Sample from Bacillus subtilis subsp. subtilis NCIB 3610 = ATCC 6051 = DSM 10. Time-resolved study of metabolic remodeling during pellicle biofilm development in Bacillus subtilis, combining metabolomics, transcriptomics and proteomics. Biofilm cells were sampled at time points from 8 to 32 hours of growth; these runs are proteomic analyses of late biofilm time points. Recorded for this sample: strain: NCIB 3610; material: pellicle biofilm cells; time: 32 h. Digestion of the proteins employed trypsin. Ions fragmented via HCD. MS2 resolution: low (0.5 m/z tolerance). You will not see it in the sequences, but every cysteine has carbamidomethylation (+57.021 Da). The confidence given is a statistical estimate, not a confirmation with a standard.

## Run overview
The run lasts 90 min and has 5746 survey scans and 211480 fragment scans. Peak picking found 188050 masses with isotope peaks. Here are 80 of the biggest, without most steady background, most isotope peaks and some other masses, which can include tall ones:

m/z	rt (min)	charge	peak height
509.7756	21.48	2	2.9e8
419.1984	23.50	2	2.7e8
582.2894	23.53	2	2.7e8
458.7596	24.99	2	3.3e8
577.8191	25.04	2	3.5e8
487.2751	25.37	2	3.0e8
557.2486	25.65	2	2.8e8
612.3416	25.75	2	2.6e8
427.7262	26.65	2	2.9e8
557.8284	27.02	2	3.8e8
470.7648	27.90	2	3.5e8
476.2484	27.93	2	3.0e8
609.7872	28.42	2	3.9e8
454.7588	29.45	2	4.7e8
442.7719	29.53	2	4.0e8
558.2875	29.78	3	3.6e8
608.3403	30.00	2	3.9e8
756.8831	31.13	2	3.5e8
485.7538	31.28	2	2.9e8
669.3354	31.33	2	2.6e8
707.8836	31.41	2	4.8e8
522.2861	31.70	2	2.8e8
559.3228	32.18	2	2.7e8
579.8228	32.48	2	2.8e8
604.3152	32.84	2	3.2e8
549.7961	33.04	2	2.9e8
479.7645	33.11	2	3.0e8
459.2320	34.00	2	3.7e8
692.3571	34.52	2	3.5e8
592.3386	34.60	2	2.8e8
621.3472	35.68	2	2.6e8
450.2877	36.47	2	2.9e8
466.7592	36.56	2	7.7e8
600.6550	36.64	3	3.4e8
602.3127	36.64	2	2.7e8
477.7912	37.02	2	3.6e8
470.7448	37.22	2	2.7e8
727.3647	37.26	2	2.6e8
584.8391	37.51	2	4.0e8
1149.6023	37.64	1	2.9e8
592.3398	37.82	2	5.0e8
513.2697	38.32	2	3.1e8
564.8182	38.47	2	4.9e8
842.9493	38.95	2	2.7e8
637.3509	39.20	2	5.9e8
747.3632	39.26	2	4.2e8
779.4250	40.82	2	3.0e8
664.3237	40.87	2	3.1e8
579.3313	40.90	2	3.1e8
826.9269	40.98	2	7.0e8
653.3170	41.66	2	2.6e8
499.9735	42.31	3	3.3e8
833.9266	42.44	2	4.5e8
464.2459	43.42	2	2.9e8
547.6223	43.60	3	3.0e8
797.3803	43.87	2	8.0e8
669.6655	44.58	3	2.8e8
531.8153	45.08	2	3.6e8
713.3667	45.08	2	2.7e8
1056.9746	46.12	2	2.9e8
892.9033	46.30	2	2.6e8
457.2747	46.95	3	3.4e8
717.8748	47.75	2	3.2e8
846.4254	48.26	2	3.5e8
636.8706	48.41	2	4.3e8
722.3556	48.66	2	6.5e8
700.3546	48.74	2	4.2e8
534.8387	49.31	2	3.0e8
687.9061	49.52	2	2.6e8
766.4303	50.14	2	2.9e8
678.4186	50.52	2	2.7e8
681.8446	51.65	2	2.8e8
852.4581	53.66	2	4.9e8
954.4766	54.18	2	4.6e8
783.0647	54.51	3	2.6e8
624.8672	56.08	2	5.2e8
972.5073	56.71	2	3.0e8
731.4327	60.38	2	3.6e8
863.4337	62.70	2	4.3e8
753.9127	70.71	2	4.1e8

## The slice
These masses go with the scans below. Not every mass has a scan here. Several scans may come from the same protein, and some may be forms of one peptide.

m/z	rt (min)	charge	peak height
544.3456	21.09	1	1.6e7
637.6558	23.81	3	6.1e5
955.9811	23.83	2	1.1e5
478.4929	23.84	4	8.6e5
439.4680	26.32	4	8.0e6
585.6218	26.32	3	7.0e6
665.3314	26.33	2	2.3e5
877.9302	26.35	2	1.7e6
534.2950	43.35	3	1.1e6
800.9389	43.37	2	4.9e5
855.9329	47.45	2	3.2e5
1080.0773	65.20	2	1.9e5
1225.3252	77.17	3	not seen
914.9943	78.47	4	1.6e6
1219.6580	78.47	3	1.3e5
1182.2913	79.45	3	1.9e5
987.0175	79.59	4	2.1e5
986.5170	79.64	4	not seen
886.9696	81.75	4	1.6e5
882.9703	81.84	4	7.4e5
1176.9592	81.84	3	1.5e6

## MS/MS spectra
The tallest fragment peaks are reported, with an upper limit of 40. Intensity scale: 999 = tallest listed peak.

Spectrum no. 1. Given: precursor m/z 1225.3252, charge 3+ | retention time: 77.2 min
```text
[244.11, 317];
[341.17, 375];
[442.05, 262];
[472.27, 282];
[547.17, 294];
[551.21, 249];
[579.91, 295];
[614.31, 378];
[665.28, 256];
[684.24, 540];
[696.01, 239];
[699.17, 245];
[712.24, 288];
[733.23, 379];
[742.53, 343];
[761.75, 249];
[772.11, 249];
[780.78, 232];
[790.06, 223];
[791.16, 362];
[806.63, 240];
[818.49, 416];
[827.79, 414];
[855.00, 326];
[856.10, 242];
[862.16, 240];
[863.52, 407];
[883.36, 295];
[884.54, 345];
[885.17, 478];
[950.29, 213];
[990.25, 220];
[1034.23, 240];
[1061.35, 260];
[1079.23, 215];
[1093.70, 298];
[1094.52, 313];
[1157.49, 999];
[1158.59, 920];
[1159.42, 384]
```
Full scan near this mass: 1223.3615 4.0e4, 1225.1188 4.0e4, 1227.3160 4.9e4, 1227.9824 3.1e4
Shortlist: unknown

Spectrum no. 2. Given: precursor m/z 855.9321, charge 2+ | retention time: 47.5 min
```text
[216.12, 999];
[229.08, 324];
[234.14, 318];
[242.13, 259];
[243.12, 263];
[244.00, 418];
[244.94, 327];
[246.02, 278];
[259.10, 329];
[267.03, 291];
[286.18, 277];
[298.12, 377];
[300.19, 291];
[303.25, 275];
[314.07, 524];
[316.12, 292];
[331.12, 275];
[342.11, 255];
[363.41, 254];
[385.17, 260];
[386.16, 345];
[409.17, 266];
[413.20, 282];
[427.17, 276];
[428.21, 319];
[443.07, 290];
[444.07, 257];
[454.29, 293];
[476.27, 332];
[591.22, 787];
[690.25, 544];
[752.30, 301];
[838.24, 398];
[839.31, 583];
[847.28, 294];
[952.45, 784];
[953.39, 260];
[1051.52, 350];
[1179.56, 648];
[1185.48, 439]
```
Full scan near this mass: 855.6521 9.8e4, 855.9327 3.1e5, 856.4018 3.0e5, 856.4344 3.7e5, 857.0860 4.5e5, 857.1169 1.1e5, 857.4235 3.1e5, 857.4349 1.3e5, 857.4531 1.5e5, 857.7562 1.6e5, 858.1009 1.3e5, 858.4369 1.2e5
Shortlist: {"SQSTGAGAVLSFELESK": "secure, 99%"}
From: Cystathionine beta-lyase MetC (metC, O31632)
Assigned peaks: 216.12 b2+, 234.14 y2+, 286.18 b3-NH3+, 303.25 b3+, 386.16 b4-H2O+, 443.07 b5-H2O+, 476.27 y4+, 752.30 y6+, 839.31 y7+, 952.45 y8+, 953.39 y8+ isotope, 1051.52 y9+, 1179.56 y11+

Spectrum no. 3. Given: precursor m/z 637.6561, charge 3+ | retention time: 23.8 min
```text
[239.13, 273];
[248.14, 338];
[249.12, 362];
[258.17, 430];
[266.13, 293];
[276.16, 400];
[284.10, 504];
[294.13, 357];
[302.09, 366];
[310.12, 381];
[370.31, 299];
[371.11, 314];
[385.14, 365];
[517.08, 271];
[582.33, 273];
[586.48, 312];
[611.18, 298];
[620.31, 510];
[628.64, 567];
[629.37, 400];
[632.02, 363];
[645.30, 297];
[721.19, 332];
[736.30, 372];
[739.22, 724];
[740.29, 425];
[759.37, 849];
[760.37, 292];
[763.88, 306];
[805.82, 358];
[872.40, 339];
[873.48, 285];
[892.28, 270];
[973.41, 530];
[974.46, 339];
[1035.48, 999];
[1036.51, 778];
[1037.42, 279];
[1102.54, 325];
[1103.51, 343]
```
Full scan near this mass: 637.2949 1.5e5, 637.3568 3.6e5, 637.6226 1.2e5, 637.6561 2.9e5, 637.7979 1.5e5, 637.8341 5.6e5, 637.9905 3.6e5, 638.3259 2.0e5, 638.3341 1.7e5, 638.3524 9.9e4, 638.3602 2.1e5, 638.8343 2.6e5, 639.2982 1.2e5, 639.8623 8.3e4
Shortlist: {"RVYYPGLADHPGAETHK": "probable, 90%"}
From: Cystathionine beta-lyase MetC (metC, O31632)
Assigned peaks: 239.13 b2-NH3+, 266.13 y2-H2O+, 284.10 y2+, 370.31 y7++, 385.14 y3+, 582.33 b4+, 736.30 b6+, 739.22 y7+, 740.29 y7+ isotope, 763.88 b14++, 1035.48 b9+, 1036.51 b9+ isotope

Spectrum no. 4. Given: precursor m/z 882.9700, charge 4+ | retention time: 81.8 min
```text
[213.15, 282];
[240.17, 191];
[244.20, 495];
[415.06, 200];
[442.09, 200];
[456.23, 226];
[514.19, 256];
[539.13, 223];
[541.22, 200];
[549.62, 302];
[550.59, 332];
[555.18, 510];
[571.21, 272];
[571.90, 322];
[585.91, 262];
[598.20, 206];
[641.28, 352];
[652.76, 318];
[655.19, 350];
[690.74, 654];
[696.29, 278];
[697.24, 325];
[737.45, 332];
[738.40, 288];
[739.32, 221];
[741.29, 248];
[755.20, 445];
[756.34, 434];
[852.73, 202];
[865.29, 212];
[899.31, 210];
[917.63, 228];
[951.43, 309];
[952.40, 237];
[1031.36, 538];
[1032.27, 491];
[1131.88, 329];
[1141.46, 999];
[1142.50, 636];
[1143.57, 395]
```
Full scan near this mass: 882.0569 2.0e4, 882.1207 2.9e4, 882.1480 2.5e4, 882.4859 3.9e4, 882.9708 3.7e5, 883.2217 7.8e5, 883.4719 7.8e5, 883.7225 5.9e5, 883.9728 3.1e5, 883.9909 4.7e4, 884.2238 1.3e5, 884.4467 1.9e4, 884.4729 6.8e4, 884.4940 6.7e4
Shortlist: {"LVENVSLPVFAVSLGAVESILSYPATMSHAAMPK": "probable, 90%"}
From: Cystathionine beta-lyase MetC (metC, O31632)
Assigned peaks: 213.15 b2+, 244.20 y2+, 456.23 b4+, 555.18 b5+, 571.21 y11++, 652.76 y12++, 696.29 y13++, 741.29 y7+, 755.20 b7+, 917.63 y17++, 951.43 b9+, 952.40 b9+ isotope, 1031.36 y20++, 1141.46 y11+, 1142.50 y11+ isotope

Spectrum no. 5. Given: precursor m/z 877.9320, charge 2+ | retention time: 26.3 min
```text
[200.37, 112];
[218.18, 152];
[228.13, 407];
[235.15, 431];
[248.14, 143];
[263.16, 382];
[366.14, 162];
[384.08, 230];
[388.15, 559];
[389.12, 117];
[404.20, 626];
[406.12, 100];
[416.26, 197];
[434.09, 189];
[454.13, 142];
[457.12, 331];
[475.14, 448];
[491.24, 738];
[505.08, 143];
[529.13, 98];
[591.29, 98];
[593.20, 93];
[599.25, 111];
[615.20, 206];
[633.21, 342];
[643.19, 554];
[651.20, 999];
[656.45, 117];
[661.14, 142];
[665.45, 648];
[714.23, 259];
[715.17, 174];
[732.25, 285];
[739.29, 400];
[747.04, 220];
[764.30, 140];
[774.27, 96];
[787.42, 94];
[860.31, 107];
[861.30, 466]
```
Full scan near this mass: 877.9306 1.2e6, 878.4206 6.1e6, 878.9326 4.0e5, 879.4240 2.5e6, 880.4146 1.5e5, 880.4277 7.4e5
Shortlist: {"VYYPGLADHPGAETHK": "probable, 90%"}
From: Cystathionine beta-lyase MetC (metC, O31632)
Assigned peaks: 235.15 a2+, 263.16 b2+, 505.08 b4-H2O+, 665.45 y13++ or a6+, 739.29 y7+, 747.04 y14++, 764.30 b7+

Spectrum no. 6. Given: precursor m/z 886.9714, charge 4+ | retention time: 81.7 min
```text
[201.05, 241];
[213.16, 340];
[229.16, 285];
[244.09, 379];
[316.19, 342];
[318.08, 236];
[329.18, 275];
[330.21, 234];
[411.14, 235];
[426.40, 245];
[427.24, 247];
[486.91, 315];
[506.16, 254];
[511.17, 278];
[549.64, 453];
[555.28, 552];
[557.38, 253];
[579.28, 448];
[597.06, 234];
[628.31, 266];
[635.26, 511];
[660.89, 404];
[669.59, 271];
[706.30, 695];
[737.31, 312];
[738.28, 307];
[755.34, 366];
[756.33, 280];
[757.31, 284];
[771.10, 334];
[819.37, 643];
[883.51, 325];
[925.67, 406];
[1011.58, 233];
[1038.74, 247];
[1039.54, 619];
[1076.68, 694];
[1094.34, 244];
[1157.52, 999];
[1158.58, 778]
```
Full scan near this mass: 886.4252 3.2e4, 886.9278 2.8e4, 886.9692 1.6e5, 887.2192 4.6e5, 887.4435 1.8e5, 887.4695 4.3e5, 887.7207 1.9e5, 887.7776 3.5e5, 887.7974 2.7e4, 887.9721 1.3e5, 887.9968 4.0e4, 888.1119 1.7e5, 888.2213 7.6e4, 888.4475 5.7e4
Compared with scan 4, the neutral mass is about 16.01 Da heavier. Recurring here: scan 4's b2+, b5+, b7+ and y2+. Moved by the same mass, divided by the ion's charge: that scan's y7+ to 757.31, y11+ to 1157.52, y11++ to 579.28, y12++ to 660.89, y17++ to 925.67.
Shortlist: {"LVENVSLPVFAVSLGAVESILSYPATMSHAAM[Oxidation]PK": "favoured, 80%", "LVENVSLPVFAVSLGAVESILSYPATM[Oxidation]SHAAMPK": "outside chance, 10%"}
Positional isomers that this scan does not fully resolve.
From: Cystathionine beta-lyase MetC (metC, O31632)
Assigned peaks for the first candidate: 213.16 b2+, 244.09 y2+, 555.28 b5+, 579.28 y11++, 660.89 y12++, 755.34 b7+, 757.31 y7+, 925.67 y17++, 1038.74 y20++, 1157.52 y11+, 1158.58 y11+ isotope

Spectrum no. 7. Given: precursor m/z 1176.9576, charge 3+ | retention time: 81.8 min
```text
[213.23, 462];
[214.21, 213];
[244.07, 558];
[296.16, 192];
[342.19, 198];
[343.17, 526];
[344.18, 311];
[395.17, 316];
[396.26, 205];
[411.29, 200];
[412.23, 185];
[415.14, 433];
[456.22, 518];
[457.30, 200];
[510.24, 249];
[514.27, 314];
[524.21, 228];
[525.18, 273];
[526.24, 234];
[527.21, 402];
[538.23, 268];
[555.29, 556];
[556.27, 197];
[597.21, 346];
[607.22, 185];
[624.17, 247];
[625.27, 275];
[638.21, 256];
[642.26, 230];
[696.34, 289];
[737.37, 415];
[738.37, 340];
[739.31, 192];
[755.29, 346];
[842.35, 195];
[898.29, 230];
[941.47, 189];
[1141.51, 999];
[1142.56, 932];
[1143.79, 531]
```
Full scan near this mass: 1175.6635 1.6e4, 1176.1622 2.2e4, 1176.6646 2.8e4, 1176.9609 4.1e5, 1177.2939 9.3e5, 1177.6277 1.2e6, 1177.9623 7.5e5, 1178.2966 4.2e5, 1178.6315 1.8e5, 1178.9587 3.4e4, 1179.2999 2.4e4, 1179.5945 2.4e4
Same neutral mass as scan 4, at another charge and at about the same time. The peaks in common include scan 4's b2+, b4+, b5+, b7+, y2+, y11+ and y13++.
Shortlist: {"LVENVSLPVFAVSLGAVESILSYPATMSHAAMPK": "probable, 90%"}
From: Cystathionine beta-lyase MetC (metC, O31632)
Assigned peaks: 213.23 b2+, 244.07 y2+, 342.19 b3+, 456.22 b4+, 457.30 b4+ isotope, 538.23 b5-NH3+, 555.29 b5+, 556.27 b5+ isotope, 625.27 b6-NH3+, 642.26 b6+, 696.34 y13++, 737.37 b7-H2O+, 755.29 b7+, 1141.51 y11+

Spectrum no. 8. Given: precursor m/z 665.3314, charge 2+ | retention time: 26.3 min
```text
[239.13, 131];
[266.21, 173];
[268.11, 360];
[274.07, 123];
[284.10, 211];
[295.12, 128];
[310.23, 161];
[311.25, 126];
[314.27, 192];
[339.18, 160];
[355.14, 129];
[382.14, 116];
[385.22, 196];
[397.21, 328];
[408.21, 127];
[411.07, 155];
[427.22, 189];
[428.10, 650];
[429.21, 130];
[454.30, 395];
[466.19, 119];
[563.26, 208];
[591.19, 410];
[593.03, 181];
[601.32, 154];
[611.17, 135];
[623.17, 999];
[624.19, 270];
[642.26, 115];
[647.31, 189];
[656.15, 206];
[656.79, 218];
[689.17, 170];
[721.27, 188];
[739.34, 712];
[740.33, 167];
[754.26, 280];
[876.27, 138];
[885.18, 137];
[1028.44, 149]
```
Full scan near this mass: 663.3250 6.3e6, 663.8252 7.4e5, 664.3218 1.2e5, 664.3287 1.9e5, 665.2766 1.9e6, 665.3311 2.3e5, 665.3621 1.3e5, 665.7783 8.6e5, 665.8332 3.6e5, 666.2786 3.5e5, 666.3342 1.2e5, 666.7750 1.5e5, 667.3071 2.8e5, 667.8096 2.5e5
Relative to scan 3, this peptide measures about 581.30 Da lighter. The peaks in common include scan 3's y2+, y3+ and y7+. Moved by the same mass: scan 3's b9+ to 454.30 (b5+ here).
Shortlist: {"PGLADHPGAETHK": "secure, 99%"}
From: Cystathionine beta-lyase MetC (metC, O31632)
Assigned peaks: 266.21 y2-H2O+, 268.11 b3+, 284.10 y2+, 339.18 b4+, 385.22 y3+, 454.30 b5+, 563.26 a6+, 591.19 b6+, 642.26 y6+, 656.15 p-H2O++, 739.34 y7+, 740.33 y7+ isotope, 876.27 y8+, 1028.44 b11-H2O+

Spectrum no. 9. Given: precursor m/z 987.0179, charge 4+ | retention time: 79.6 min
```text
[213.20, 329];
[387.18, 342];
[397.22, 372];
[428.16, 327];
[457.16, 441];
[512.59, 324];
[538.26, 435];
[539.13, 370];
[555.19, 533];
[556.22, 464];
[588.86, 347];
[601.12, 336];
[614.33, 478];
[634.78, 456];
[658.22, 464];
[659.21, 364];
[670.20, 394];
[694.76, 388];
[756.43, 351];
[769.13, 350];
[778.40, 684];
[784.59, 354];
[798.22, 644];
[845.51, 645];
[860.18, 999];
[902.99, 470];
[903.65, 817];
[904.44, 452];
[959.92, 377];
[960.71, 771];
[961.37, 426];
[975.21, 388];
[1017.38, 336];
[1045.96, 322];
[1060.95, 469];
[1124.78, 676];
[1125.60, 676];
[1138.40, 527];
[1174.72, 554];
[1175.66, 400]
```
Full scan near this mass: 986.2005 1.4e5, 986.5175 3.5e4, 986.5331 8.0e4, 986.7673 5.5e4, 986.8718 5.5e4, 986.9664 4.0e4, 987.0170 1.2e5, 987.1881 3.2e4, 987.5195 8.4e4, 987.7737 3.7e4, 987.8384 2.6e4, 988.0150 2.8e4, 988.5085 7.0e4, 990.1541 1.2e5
Shortlist: {"LVENVSLPVFAVSLGAVESILSYPATMSHAAMPKEER as its M+2 isotope": "favoured, 65%", "LVEN[Deamidated]VSLPVFAVSLGAVESILSYPATMSHAAMPKEER as its M+1 isotope": "outside chance, 20%"}
The extra dalton could be deamidation or an isotope peak.
From: Cystathionine beta-lyase MetC (metC, O31632)
Assigned peaks for the first candidate: 213.20 b2+, 555.19 b5+, 658.22 y5+, 860.18 y7+, 1124.78 y20++

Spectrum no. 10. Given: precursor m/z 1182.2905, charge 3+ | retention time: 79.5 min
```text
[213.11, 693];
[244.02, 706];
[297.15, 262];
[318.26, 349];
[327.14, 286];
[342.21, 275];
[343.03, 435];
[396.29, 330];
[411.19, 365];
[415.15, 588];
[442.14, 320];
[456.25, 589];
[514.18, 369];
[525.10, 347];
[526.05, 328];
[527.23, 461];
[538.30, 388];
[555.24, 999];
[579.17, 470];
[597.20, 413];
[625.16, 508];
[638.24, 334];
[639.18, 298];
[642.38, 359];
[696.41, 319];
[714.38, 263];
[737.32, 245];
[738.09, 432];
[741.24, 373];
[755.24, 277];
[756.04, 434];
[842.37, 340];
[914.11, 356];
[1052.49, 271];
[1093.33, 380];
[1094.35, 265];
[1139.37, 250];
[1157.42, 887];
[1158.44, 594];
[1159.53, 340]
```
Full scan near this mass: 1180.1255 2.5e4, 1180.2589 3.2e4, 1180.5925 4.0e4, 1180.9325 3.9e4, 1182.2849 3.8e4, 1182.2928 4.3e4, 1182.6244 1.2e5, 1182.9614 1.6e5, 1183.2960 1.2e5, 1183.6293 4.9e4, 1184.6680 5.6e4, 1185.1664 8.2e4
Compared with scan 7, this peptide measures about 16.00 Da heavier. Shared peaks include that scan's b2+, b3+, b4+, b5+, b6+, b7+ and y2+. Moved by the same mass: scan 7's y11+ to 1157.42.
Shortlist: {"LVENVSLPVFAVSLGAVESILSYPATM[Oxidation]SHAAMPK": "favoured, 80%", "LVENVSLPVFAVSLGAVESILSYPATMSHAAM[Oxidation]PK": "outside chance, 10%"}
Positional isomers that this scan does not fully resolve.
From: Cystathionine beta-lyase MetC (metC, O31632)
Assigned peaks for the first candidate: 213.11 b2+, 244.02 y2+, 342.21 b3+, 456.25 b4+, 555.24 b5+, 642.38 b6+, 737.32 b7-H2O+, 741.24 y7+, 755.24 b7+, 1139.37 y22++ or y11-H2O+, 1157.42 y11+, 1158.44 y11+ isotope

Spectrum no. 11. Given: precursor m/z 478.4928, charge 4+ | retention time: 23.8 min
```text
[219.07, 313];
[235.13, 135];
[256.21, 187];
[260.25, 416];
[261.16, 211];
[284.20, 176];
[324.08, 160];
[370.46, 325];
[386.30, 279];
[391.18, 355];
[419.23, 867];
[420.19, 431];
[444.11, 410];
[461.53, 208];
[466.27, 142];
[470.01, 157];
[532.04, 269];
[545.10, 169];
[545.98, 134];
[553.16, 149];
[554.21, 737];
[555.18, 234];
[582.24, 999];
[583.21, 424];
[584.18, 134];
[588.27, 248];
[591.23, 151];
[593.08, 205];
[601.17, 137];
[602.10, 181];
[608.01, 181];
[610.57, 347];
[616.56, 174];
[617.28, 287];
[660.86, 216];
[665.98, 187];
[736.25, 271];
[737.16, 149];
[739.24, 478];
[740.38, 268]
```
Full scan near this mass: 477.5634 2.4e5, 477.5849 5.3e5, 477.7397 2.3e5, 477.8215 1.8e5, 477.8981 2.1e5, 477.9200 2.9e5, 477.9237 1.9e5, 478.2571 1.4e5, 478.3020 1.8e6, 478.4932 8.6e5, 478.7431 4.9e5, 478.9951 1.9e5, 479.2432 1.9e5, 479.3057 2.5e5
Same neutral mass as scan 3, at another charge and at about the same time. The peaks in common include that scan's b4+, b6+, y2+ and y7+.
Shortlist: {"RVYYPGLADHPGAETHK": "secure, 99%"}
From: Cystathionine beta-lyase MetC (metC, O31632)
Assigned peaks: 256.21 b2+, 284.20 y2+, 391.18 a3+, 419.23 b3+, 444.11 y13+++, 532.04 y10++, 582.24 b4+, 583.21 b4+ isotope, 588.27 y11++, 617.28 y12++, 736.25 b6+, 737.16 b6+ isotope, 739.24 y7+, 740.38 y7+ isotope

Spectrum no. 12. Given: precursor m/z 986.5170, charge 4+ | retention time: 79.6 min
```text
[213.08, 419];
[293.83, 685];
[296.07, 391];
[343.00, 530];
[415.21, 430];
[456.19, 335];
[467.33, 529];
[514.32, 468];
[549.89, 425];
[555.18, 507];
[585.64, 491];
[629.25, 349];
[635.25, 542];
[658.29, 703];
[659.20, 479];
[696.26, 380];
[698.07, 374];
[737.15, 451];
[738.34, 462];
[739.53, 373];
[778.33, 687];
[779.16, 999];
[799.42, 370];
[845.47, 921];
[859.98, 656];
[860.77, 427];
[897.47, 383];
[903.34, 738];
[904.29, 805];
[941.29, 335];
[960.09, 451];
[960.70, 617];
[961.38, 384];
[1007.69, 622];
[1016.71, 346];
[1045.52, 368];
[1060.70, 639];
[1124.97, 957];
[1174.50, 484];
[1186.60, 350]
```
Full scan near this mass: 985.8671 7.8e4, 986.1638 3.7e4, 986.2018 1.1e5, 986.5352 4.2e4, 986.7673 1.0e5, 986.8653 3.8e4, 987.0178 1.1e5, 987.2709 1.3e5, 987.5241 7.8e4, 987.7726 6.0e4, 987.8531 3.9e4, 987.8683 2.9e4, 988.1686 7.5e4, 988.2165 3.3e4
Against scan 7, this peptide measures about 414.19 Da heavier. Recurring here: that scan's b2+, b4+ and b5+. Moved by the same mass: that scan's y2+ to 658.29 (y5+ here).
Shortlist: {"LVENVSLPVFAVSLGAVESILSYPATMSHAAMPKEER": "probable, 90%"}
From: Cystathionine beta-lyase MetC (metC, O31632)
Assigned peaks: 213.08 b2+, 456.19 b4+, 555.18 b5+, 658.29 y5+, 1016.71 y18++, 1124.97 y20++, 1174.50 y21++

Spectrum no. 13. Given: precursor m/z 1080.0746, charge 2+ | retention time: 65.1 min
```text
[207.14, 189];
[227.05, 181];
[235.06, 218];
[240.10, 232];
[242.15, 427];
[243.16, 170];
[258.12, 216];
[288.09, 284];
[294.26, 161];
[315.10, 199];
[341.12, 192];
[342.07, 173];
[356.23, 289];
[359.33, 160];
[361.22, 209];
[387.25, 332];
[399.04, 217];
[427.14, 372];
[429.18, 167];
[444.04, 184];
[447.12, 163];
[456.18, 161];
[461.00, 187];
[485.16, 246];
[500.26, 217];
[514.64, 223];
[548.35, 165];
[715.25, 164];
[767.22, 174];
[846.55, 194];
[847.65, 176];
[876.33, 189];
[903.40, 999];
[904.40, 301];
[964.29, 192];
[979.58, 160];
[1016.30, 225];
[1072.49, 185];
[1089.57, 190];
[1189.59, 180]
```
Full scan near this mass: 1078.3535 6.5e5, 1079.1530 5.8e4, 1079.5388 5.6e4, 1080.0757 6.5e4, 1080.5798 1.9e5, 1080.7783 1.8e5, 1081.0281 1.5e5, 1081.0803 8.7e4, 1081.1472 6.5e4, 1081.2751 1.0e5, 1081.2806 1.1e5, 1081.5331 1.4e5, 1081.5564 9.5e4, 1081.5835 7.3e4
Shortlist: {"LQNAFGAVLGVQDCWLVLR": "probable, 90%"}
From: Cystathionine beta-lyase MetC (metC, O31632)
Assigned peaks: 242.15 b2+, 288.09 y2+, 356.23 b3+, 387.25 y3+, 427.14 b4+, 500.26 y4+, 846.55 y6+, 1072.49 y8-NH3+, 1089.57 y8+

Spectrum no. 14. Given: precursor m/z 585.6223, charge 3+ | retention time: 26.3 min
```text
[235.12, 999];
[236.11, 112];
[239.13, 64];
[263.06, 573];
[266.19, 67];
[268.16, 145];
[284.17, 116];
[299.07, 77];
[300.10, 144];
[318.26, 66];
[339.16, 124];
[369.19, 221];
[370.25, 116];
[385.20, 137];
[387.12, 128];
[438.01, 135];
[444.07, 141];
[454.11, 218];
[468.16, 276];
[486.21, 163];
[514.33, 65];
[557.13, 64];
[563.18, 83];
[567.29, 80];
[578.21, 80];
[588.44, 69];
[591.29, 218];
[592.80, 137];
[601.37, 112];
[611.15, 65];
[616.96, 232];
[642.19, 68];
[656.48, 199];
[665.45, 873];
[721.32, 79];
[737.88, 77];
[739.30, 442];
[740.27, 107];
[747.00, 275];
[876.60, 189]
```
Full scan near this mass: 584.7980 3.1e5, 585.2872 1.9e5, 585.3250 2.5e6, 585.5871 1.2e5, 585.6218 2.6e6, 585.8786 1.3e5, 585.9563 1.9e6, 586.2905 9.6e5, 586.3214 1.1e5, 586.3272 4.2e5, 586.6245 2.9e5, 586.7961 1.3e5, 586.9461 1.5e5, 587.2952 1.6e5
The same neutral mass as scan 5, at another charge and at about the same time. Shared peaks include scan 5's b2+, y7+ and y14++.
Shortlist: {"VYYPGLADHPGAETHK": "secure, 99%"}
From: Cystathionine beta-lyase MetC (metC, O31632)
Assigned peaks: 235.12 a2+, 263.06 b2+, 266.19 y2-H2O+, 284.17 y2+, 385.20 y3+, 444.07 y13+++, 514.33 y4+, 557.13 b10++, 567.29 y5-H2O+, 588.44 y11++, 616.96 y12++, 642.19 y6+, 656.48 y13-H2O++, 665.45 y13++, 721.32 y7-H2O+, 737.88 y14-H2O++, 739.30 y7+, 740.27 y7+ isotope, 747.00 y14++

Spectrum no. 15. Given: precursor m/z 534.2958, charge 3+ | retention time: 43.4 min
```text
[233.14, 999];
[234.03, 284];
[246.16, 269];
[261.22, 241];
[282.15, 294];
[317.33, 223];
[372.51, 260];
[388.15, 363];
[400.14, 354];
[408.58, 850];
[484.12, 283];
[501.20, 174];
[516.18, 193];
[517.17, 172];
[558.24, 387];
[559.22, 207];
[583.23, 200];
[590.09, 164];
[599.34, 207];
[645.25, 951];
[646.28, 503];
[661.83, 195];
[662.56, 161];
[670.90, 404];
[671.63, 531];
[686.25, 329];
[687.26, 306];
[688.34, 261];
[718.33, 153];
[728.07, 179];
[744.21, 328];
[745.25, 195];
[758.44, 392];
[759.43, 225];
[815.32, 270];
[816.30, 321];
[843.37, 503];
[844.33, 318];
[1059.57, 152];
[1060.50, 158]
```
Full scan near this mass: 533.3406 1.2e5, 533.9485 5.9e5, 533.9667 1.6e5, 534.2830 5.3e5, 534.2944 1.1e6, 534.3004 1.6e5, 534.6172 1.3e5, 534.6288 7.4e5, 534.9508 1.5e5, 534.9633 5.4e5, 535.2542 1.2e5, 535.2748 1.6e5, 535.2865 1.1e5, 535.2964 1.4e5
Shortlist: {"FLSGHSDVLSGLAAVK": "secure, 99%"}
From: Cystathionine beta-lyase MetC (metC, O31632)
Assigned peaks: 233.14 a2+, 246.16 y2+, 261.22 b2+, 317.33 y3+, 372.51 b7++, 388.15 y4+, 501.20 y5+, 558.24 y6+, 645.25 y7+, 646.28 y7+ isotope, 661.83 y14-H2O++, 670.90 y14++, 728.07 b15++, 744.21 b7+, 745.25 b7+ isotope, 758.44 y8+, 759.43 y8+ isotope, 843.37 b8+, 844.33 b8+ isotope, 1059.57 y11+

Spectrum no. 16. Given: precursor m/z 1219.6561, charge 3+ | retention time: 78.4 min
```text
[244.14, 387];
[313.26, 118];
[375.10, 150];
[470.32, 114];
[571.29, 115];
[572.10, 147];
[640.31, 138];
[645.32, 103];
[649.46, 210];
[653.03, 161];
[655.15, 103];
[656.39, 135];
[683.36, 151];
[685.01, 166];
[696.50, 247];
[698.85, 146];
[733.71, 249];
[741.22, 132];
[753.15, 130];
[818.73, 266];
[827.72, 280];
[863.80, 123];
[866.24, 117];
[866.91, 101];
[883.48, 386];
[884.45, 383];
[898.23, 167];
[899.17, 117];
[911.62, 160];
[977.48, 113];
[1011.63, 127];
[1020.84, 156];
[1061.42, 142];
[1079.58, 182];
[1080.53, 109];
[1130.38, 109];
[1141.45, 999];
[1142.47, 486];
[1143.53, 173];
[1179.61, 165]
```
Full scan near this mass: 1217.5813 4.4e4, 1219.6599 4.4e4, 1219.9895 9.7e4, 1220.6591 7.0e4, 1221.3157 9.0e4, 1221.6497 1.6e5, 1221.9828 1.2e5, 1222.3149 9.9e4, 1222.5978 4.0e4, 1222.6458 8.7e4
Compared with scan 7, this peptide measures about 128.10 Da heavier. Shared peaks include that scan's y2+, y11+ and y13++. Moved by the same mass: that scan's b3+ to 470.32 (b4+ here), b5+ to 683.36 (b6+ here), b7+ to 883.48 (b8+ here).
Shortlist: {"KLVENVSLPVFAVSLGAVESILSYPATMSHAAMPK": "probable, 90%"}
From: Cystathionine beta-lyase MetC (metC, O31632)
Assigned peaks: 244.14 y2+, 313.26 a3+, 375.10 y3+, 470.32 b4+, 571.29 y11++, 649.46 b12++, 653.03 y12++, 683.36 b6+, 696.50 y13++, 698.85 b13++, 741.22 y7+, 827.72 b16++, 883.48 b8+, 977.48 b19++, 1011.63 b20-H2O++, 1020.84 b20++, 1079.58 b10+, 1080.53 b10+ isotope, 1141.45 y11+, 1142.47 y11+ isotope

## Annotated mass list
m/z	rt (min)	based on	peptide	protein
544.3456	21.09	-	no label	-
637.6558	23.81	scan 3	RVYYPGLADHPGAETHK	metC
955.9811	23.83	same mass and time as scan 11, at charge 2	RVYYPGLADHPGAETHK	metC
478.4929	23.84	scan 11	RVYYPGLADHPGAETHK	metC
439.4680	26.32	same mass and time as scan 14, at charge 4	VYYPGLADHPGAETHK	metC
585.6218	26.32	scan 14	VYYPGLADHPGAETHK	metC
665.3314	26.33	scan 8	PGLADHPGAETHK	metC
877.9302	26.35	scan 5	VYYPGLADHPGAETHK	metC
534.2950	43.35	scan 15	FLSGHSDVLSGLAAVK	metC
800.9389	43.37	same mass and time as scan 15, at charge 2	FLSGHSDVLSGLAAVK	metC
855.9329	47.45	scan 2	SQSTGAGAVLSFELESK	metC
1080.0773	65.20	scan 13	LQNAFGAVLGVQDCWLVLR	metC
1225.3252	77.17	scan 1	no label	-
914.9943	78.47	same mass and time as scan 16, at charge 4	KLVENVSLPVFAVSLGAVESILSYPATMSHAAMPK	metC
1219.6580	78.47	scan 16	KLVENVSLPVFAVSLGAVESILSYPATMSHAAMPK	metC
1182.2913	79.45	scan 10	LVENVSLPVFAVSLGAVESILSYPATM[Oxidation]SHAAMPK (site uncertain)	metC
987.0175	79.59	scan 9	LVENVSLPVFAVSLGAVESILSYPATMSHAAMPKEER as its M+2 isotope (uncertain)	metC
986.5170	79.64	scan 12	LVENVSLPVFAVSLGAVESILSYPATMSHAAMPKEER	metC
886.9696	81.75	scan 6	LVENVSLPVFAVSLGAVESILSYPATMSHAAM[Oxidation]PK (site uncertain)	metC
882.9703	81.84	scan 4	LVENVSLPVFAVSLGAVESILSYPATMSHAAMPK	metC
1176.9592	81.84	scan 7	LVENVSLPVFAVSLGAVESILSYPATMSHAAMPK	metC

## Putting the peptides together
- Scans 2, 3, 4, 5, 6, 7, 8, 9, 10, 11, 12, 13, 14, 15 and 16: 9 peptides of Cystathionine beta-lyase MetC (metC, O31632). These scans cover residues 201-216, 227-245, 276-309 and 314-351 of its 390 residues.